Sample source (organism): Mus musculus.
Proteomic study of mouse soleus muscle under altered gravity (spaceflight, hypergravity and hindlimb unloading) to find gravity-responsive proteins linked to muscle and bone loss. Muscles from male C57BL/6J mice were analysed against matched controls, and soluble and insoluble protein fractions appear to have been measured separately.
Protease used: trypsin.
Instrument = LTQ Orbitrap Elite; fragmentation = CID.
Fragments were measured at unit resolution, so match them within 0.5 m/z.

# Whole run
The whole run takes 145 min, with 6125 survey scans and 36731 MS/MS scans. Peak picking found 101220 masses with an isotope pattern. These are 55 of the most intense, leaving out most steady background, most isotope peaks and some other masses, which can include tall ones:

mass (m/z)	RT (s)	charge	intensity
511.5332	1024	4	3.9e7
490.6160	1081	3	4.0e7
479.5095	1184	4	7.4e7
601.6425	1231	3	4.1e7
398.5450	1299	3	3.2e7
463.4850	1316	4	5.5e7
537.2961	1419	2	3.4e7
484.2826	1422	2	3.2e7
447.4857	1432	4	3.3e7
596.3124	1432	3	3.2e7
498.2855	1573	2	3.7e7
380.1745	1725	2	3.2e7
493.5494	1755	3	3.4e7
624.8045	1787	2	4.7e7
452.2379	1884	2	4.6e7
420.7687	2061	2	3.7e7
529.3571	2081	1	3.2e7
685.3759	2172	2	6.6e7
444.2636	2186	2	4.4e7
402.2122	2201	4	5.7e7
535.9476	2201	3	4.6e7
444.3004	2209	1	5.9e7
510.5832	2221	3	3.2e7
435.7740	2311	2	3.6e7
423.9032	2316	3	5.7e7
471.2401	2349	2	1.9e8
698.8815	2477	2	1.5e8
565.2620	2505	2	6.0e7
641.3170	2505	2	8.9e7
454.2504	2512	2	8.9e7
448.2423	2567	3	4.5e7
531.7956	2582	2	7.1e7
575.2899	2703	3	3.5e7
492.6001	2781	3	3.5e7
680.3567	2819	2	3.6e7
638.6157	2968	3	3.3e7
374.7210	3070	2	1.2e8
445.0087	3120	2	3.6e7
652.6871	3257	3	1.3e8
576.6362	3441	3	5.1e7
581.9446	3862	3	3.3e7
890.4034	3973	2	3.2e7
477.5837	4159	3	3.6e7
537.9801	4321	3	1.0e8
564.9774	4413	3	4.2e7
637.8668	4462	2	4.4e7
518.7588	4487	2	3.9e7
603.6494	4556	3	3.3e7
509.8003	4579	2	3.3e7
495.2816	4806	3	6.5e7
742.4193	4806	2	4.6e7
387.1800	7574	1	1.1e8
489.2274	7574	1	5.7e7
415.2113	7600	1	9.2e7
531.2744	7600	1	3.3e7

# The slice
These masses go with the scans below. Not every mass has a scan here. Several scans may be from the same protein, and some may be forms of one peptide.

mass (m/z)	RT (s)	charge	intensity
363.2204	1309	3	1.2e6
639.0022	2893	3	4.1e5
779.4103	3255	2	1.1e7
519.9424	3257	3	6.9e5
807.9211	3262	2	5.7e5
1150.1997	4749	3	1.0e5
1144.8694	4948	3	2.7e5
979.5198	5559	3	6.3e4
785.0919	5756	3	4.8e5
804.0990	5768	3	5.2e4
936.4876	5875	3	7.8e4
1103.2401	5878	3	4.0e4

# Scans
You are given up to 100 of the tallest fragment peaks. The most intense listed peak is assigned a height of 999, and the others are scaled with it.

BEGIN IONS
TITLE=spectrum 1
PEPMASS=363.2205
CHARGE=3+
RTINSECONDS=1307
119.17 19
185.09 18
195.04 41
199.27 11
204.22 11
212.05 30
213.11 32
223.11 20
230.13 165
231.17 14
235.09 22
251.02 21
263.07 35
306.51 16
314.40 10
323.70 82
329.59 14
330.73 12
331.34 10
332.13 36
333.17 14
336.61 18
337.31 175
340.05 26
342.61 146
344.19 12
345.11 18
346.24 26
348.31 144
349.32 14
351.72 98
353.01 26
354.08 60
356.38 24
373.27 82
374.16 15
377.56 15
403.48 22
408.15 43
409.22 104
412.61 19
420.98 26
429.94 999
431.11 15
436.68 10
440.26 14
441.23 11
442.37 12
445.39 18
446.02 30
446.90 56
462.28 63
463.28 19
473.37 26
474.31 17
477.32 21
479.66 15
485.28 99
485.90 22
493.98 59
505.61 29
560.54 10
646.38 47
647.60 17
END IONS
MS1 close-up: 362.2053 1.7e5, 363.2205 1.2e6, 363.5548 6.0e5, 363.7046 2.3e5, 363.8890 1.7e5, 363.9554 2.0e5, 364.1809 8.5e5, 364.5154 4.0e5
Peak assignments:
y(2) +K(cam)K	332.13
y(5) +SNL	646.38
y(5)++	323.70
y(6)++ +V	373.27
y(7)++ +L	429.94
y(8)++ +Q	493.98
b(2) +TQ	230.13
b(2)-H2O	212.05
y(8)-NH3++ or y(8)-H2O++	485.28
Best hit: TQLVSNLK(cam)K 55%; or TQLVSNLKK(cam) 15%
Too few site-determining ions to place the modification firmly.

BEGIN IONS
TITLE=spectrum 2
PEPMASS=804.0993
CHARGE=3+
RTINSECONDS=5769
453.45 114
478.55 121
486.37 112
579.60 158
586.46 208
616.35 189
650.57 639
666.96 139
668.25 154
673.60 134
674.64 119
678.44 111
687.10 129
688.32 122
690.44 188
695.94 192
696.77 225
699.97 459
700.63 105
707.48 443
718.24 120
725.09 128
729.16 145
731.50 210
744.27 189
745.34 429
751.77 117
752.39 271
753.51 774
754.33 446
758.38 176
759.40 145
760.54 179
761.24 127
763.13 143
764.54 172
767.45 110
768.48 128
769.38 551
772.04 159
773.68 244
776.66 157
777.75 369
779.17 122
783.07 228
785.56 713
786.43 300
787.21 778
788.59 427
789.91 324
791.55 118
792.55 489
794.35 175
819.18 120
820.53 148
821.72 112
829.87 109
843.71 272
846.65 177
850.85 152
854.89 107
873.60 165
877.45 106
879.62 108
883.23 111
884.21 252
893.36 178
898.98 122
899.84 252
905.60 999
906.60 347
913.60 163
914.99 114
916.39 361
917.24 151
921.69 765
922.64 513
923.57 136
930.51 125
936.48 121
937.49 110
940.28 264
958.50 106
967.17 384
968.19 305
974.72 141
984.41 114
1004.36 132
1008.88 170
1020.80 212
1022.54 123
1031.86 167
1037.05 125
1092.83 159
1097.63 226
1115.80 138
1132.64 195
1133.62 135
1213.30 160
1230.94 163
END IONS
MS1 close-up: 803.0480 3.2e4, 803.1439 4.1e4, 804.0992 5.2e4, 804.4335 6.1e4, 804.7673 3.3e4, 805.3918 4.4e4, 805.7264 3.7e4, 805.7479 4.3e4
Peak assignments:
y(4)	478.55
y(5) +T	579.60
y(6) +Q	707.48
y(7) +L	820.53
y(8) +T	921.69
y(9) +V	1020.80
y(13)++	753.51
b(7)	792.55
b(8) +L	905.60
b(10) +PL	1115.80
b(13)++ +DC(cam)V	745.34
b(16)++ +TLQ	916.39
b(17)++ +T	967.17
b(8) M+1	906.60
y(8) M+1	922.64
Best hit: (cam)-IGVDNHVLPLDC(cam)VTLQTFLAK 35%; or IGVDNH(cam)VLPLDC(cam)VTLQTFLAK 20%; or IGVD(cam)NHVLPLDC(cam)VTLQTFLAK 10%
Too few site-determining ions to place the modification firmly.

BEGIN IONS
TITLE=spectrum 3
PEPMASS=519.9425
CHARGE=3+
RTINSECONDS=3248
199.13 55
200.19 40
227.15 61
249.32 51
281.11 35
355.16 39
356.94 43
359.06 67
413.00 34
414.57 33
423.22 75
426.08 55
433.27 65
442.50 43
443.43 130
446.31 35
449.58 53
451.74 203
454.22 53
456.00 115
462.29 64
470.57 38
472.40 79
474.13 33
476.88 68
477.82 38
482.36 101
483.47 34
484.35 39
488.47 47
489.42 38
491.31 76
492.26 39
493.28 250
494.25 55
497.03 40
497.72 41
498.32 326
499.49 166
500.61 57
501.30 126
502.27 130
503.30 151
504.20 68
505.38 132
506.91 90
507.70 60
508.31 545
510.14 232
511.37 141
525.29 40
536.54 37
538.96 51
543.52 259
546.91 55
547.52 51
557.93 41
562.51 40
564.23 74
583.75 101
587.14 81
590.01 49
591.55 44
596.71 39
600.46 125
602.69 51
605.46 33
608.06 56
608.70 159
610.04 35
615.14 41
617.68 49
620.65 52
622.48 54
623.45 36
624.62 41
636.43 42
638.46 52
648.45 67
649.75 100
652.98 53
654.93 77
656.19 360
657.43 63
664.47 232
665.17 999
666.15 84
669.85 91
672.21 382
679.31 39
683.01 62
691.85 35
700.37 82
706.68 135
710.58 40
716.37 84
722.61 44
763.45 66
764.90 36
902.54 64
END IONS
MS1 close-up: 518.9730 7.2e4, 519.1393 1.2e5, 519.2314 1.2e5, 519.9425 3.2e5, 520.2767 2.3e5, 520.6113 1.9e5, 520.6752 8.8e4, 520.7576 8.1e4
Peak assignments:
y(6)	716.37
y(8) +GE	902.54
y(8)++	451.74
y(9)++ +L	508.31
y(12)++ +ELA	665.17
y(13)++ +A	700.37
b(13)++	649.75
b(14)++ +L	706.68
y(11)++ or b(12)++	600.46
b(7) or y(12)-H2O++	656.19
Best hit: ASAELALGENNEVLK 99%

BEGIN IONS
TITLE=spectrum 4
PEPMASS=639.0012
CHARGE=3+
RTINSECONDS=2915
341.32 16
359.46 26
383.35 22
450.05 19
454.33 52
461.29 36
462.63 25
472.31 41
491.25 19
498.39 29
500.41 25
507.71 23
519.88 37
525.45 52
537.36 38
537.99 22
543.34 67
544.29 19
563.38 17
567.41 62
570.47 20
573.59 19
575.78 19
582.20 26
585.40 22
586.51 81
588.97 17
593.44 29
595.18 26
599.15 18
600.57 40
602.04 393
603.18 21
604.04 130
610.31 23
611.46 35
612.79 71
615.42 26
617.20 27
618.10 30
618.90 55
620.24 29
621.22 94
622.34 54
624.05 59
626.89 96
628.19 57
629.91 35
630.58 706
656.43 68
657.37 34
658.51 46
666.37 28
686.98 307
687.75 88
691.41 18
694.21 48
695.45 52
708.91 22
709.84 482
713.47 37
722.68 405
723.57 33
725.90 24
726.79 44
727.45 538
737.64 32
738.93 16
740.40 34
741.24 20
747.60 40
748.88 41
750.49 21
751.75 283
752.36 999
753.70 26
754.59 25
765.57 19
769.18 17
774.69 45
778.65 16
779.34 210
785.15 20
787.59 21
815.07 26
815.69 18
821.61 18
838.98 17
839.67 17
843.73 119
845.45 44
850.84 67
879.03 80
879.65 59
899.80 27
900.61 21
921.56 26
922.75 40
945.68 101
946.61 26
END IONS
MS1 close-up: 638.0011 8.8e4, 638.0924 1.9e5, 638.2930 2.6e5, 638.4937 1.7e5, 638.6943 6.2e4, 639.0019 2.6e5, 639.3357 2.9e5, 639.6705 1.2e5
Against scan 3, the neutral mass is about 357.18 Da heavier. Shifted by that mass, divided by the ion's charge: that scan's y(8)++ to 630.58 (y(11)++ here), y(9)++ to 686.98 (y(12)++ here), y(12)++ to 843.73 (y(15)++ here).
Peak assignments:
y(7)	845.45
y(10)++ +ENN	602.04
y(11)++ +G	630.58
y(12)++ +L	686.98
y(13)++ +A	722.68
y(14)++ +L	779.34
y(15)++ +E	843.73
y(16)+++ +A	586.51
b(5)	472.31
b(6) +A	543.34
b(7) +L	656.43
y(11)-H2O++	621.22
b(6) M+1	544.29
b(7) M+1	657.37
Best hit: ASAELALGENNEVLK(cam)SGR 65%; or ASAELALGENNE(cam)VLKSGR 5%
Too few site-determining ions to place the modification firmly.

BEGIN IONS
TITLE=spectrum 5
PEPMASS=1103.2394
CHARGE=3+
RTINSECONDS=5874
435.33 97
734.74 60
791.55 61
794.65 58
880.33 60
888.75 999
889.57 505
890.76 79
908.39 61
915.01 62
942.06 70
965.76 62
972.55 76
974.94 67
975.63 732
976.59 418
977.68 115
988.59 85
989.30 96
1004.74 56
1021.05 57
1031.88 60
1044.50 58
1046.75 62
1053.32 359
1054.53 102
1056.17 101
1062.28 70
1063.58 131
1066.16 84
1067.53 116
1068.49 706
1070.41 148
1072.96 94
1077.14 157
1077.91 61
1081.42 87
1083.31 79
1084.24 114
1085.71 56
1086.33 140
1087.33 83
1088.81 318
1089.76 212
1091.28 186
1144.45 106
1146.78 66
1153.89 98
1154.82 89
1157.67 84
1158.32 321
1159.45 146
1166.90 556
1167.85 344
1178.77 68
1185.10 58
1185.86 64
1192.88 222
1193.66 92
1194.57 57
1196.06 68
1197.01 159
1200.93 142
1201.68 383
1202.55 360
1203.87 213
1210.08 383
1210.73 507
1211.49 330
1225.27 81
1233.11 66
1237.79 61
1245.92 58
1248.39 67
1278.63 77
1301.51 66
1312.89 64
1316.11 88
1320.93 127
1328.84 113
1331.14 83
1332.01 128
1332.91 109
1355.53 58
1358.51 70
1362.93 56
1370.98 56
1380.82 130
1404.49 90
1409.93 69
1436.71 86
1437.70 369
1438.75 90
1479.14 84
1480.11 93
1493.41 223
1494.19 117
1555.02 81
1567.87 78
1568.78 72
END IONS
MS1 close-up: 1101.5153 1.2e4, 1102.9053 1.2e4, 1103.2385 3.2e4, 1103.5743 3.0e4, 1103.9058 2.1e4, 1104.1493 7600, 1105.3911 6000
Peak assignments:
y(3) +IFR	435.33
y(7)	791.55
y(8) +P	888.75
y(9) +S	975.63
y(10) +L	1088.81
y(12) +EN	1332.01
b(17)++	915.01
b(18)++ +F	988.59
b(19)++ +E	1053.32
b(21)++ +NL	1166.90
b(22)++ +S	1210.08
b(25)++ +PGS	1331.14
b(27)++ +VI	1436.71
b(28)++ +I	1493.41
b(21)-H2O++	1157.67
y(8) M+1	889.57
y(9) M+1	976.59
y(10) M+1	1089.76
y(12) M+1	1332.91
Best hit: QAGVATKGPNEYIQEIEFENLSPGSVIIFR selected as M+1 75%

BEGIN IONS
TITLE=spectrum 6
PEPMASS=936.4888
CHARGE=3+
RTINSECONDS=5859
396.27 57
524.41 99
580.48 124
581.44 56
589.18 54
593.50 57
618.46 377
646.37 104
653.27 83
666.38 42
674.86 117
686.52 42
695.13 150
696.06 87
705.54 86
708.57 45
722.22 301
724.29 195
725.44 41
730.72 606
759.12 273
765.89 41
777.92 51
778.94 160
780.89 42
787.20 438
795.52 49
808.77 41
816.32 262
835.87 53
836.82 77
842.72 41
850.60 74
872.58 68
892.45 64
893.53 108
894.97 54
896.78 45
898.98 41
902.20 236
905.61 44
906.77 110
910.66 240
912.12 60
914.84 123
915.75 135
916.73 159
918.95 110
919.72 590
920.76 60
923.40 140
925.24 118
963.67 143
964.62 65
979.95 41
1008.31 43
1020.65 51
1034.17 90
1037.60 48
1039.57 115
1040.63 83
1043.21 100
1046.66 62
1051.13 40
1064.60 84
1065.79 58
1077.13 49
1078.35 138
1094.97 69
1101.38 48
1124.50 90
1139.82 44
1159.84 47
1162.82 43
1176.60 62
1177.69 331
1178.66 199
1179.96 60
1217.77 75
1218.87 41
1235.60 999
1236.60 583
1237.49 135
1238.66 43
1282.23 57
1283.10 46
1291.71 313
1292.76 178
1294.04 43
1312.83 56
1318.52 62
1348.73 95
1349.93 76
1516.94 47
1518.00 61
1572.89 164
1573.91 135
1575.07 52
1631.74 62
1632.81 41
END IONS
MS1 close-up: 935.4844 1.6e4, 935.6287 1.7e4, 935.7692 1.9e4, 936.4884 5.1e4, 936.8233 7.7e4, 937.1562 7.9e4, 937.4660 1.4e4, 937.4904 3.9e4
Peak assignments:
y(5)	653.27
y(6) +A	724.29
y(7) +A	795.52
y(9) +ED	1039.57
y(11) +PV	1235.60
y(11)++	618.46
y(12) +L	1348.73
y(12)++	674.86
y(14)++ +PA	759.12
y(15)++ +N	816.32
y(16)++ +I	872.58
y(17)++ +T	923.40
b(8)	850.60
b(9) +L	963.67
b(10) +T	1064.60
b(11) +I	1177.69
b(12) +N	1291.71
b(12)++	646.37
b(13)++ +P	695.13
b(14)++ +A	730.72
b(15) +L	1572.89
b(15)++	787.20
b(21)++	1078.35
y(8)-H2O	892.45
b(10)-H2O	1046.66
b(15)-H2O++	777.92
y(6) M+1	725.44
b(9) M+1	964.62
y(9) M+1	1040.63
b(10) M+1	1065.79
b(11) M+1	1178.66
y(11) M+1	1236.60
b(12) M+1	1292.76
y(12) M+1	1349.93
b(15) M+1	1573.91
Best hit: LPIPDSQVLTINPALPVEDAAEDYAR 99%

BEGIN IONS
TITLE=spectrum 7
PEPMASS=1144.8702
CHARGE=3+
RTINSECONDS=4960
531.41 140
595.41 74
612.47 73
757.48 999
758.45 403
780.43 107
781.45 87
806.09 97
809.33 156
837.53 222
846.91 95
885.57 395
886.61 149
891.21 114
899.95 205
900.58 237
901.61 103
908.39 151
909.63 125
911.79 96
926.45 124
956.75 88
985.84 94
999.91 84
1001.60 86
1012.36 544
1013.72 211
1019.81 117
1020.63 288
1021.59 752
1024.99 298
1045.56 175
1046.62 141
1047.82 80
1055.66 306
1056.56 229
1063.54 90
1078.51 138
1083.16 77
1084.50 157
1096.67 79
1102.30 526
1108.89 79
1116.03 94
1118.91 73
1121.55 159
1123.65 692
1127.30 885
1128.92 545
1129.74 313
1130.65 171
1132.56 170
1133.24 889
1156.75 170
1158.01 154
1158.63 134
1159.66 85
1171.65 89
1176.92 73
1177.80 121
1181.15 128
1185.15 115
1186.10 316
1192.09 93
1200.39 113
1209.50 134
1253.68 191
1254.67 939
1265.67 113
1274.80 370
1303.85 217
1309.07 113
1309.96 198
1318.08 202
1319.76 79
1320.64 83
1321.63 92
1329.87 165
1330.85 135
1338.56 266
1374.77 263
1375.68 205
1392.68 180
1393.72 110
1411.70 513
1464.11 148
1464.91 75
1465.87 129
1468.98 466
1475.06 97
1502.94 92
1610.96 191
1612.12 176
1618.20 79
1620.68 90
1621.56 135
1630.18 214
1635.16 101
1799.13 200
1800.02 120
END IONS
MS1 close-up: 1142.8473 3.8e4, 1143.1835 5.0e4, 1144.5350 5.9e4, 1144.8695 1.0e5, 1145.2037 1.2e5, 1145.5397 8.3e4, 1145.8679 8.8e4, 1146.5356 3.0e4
Peak assignments:
y(4)	531.41
y(6) +PE	757.48
y(7) +K	885.57
y(9) +GL	1055.66
y(10) +T	1156.75
y(11) +F	1303.85
y(13) +FC(cam)	1610.96
y(15) +GM	1799.13
y(15)++	899.95
y(16)++ +I	956.75
y(17)++ +Q	1020.63
y(18)++ +D	1078.51
y(19)++ +T	1128.92
y(20)++ +I	1185.15
y(21)++ +H	1253.68
y(22)++ +Q	1318.08
b(6)	612.47
b(8) +WQ	926.45
b(9) +H	1063.54
b(12) +ITD	1392.68
b(16)++	911.79
b(23)++	1338.56
b(6)-NH3	595.41
b(7)-H2O	780.43
b(8)-H2O	908.39
b(9)-H2O	1045.56
b(10)-H2O	1158.63
y(6) M+1	758.45
y(7) M+1	886.61
b(9)-H2O M+1	1046.62
y(9) M+1	1056.56
b(10)-H2O M+1	1159.66
b(12) M+1	1393.72
y(13) M+1	1612.12
y(15) M+1	1800.02
Best hit: EGSSHNWQHITDQIGMFC(cam)FTGLKPEQVER selected as M+1 85%; or EGSSHNWQHITDQ(deam)IGMFC(cam)FTGLKPEQVER 5%

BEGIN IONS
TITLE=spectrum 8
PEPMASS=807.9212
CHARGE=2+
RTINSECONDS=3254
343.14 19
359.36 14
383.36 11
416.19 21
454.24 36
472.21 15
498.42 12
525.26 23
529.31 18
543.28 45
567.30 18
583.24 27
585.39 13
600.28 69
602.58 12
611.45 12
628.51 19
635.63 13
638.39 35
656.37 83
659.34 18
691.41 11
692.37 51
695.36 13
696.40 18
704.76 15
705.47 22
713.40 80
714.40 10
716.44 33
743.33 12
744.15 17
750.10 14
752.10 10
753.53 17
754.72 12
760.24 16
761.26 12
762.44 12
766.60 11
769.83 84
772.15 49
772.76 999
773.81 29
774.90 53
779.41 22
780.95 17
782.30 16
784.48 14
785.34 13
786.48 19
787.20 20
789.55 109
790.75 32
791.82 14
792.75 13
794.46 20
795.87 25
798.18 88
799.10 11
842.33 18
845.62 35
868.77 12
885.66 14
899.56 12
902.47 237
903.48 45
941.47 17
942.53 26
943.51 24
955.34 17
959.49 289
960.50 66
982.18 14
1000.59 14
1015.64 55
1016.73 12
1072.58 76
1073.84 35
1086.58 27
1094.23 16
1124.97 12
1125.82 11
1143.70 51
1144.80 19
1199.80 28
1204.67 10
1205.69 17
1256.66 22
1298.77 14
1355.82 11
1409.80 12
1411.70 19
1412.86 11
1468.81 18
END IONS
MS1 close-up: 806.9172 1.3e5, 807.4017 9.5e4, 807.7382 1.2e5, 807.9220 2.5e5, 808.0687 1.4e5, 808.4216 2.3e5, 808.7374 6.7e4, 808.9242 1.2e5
Peak assignments: none made
Best hit: no reliable match

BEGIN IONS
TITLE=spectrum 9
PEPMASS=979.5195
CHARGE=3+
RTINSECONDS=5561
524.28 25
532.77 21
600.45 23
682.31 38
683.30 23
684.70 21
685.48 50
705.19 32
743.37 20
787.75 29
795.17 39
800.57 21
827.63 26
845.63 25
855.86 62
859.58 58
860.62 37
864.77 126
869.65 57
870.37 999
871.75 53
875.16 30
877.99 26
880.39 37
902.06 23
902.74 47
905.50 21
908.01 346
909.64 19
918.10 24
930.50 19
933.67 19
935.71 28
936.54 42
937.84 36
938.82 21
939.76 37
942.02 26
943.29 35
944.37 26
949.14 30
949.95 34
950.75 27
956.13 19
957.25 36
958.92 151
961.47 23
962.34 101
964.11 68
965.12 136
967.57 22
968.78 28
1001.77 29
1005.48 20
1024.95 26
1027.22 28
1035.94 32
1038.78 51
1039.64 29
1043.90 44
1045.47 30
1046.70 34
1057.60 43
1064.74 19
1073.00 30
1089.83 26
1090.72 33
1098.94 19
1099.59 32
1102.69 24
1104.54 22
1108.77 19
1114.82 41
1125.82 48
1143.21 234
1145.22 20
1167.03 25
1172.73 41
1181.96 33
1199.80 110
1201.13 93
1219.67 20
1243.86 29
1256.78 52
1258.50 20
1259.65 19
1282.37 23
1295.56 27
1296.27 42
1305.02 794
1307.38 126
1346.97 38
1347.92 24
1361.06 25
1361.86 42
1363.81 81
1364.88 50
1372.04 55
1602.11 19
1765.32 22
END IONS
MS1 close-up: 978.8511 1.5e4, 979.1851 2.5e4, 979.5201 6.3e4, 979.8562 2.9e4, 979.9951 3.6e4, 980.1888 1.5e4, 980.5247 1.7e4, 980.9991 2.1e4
Peak assignments:
y(16)++	880.39
y(24)++	1307.38
b(22)++	1143.21
y(25)++ or y(12)	1363.81
Best hit: LPIPDSQVLTIN(deam)PALPVEDAAEDYARK 35%

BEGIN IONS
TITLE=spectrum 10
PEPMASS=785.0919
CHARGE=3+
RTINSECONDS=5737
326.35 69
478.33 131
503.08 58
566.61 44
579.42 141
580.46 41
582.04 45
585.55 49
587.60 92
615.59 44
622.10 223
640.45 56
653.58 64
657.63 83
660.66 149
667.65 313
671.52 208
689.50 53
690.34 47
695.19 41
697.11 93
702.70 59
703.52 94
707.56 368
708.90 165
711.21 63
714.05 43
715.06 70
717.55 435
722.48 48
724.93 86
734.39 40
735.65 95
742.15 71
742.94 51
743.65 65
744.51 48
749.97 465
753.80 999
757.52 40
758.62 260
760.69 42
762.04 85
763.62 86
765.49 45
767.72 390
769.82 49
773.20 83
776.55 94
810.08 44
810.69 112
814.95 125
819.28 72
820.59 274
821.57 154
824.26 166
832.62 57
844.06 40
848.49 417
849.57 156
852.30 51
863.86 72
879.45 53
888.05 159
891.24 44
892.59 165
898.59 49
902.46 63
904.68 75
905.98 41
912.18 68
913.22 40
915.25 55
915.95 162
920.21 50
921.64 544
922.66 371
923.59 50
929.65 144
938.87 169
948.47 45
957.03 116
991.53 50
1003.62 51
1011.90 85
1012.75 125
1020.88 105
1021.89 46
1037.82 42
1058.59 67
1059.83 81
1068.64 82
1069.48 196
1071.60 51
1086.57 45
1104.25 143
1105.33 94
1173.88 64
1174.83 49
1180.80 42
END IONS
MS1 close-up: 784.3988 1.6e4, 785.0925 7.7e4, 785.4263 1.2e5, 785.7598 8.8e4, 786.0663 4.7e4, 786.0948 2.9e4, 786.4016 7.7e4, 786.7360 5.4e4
Peak assignments:
y(4)	478.33
y(5) +T	579.42
y(6) +Q	707.56
y(7) +L	820.59
y(8) +T	921.64
y(9) +V	1020.88
y(10) +C(cam)	1180.80
y(13)++ +PLD	753.80
y(14)++ +L	810.08
b(7)	735.65
b(8) +L	848.49
b(10) +PL	1058.59
b(11)++ +D	587.60
b(12)++ +C(cam)	667.65
b(14)++ +VT	767.72
b(15)++ +L	824.26
b(16)++ +Q	888.05
b(17)++ +T	938.87
b(19)++ +FL	1068.64
b(20)++ +A	1104.25
b(14)-H2O++	758.62
b(17)-H2O++	929.65
b(19)-H2O++	1059.83
y(5) M+1	580.46
y(7) M+1	821.57
b(8) M+1	849.57
y(8) M+1	922.66
y(9) M+1	1021.89
Best hit: IGVDNHVLPLDC(cam)VTLQTFLAK 99%

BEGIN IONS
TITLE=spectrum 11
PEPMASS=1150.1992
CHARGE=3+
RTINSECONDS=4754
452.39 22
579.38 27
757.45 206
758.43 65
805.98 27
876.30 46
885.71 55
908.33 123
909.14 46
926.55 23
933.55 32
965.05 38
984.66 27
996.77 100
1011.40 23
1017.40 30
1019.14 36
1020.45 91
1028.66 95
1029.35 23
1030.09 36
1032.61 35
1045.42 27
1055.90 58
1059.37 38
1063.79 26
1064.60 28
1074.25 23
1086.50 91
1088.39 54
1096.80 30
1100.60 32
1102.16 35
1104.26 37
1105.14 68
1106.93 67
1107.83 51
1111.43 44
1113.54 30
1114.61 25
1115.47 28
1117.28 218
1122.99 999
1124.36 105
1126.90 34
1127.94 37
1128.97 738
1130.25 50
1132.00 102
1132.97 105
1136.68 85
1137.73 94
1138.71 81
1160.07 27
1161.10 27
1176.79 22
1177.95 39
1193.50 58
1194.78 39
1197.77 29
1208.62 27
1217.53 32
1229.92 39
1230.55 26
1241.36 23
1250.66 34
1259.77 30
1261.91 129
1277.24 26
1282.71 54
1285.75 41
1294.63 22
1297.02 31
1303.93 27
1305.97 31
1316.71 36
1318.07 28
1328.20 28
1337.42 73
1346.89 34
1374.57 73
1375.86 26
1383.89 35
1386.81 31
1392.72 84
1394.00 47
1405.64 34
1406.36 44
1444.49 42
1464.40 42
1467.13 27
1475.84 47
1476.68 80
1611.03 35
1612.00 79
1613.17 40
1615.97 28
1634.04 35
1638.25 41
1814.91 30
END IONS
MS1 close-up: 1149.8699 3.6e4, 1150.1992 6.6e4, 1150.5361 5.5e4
Peak assignments:
y(6)	757.45
y(7) +K	885.71
y(11)	1303.93
y(13) +FC(cam)	1611.03
y(15) +GM(ox)	1814.91
y(17)++ +QI	1028.66
y(18)++ +D	1086.50
y(19)++ +T	1136.68
y(21)++ +HI	1261.91
y(24)++ +NWQ	1475.84
b(8)	926.55
b(12)	1392.72
y(11)-H2O	1285.75
b(19)-H2O++	1137.73
y(15)++ or b(8)-H2O	908.33
y(6) M+1	758.43
Best hit: EGSSHNWQHITDQIGM(ox)FC(cam)FTGLKPEQVER selected as M+1 70%; or EGSSHNWQHITDQ(deam)IGM(ox)FC(cam)FTGLKPEQVER 15%

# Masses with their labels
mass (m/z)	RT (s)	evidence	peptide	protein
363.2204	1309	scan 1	TQLVSNLK(cam)K (uncertain)	Got2, if the peptide is right
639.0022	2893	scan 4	ASAELALGENNEVLK(cam)SGR (uncertain)	Got2, if the peptide is right
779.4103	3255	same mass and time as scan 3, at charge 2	ASAELALGENNEVLK	Got2
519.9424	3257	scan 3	ASAELALGENNEVLK	Got2
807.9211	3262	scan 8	not assigned	-
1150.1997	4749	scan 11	EGSSHNWQHITDQIGM(ox)FC(cam)FTGLKPEQVER selected as M+1 (modification uncertain)	Got2
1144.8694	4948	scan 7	EGSSHNWQHITDQIGMFC(cam)FTGLKPEQVER selected as M+1 (modification uncertain)	Got2
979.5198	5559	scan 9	LPIPDSQVLTIN(deam)PALPVEDAAEDYARK (only a guess)	Pgls, if the peptide is right
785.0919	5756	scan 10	IGVDNHVLPLDC(cam)VTLQTFLAK	Agl
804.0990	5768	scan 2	(cam)-IGVDNHVLPLDC(cam)VTLQTFLAK (only a guess)	Agl, if the peptide is right
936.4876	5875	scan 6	LPIPDSQVLTINPALPVEDAAEDYAR	Pgls
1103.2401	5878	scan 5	QAGVATKGPNEYIQEIEFENLSPGSVIIFR selected as M+1 (uncertain)	Agl, if the peptide is right

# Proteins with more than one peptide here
- Scans 3, 7 and 11: 2 peptides of Aspartate aminotransferase, mitochondrial (Got2, P05202). These scans cover residues 108-122 and 365-393 of its 430 residues. Scans 1 and 4 may belong here too.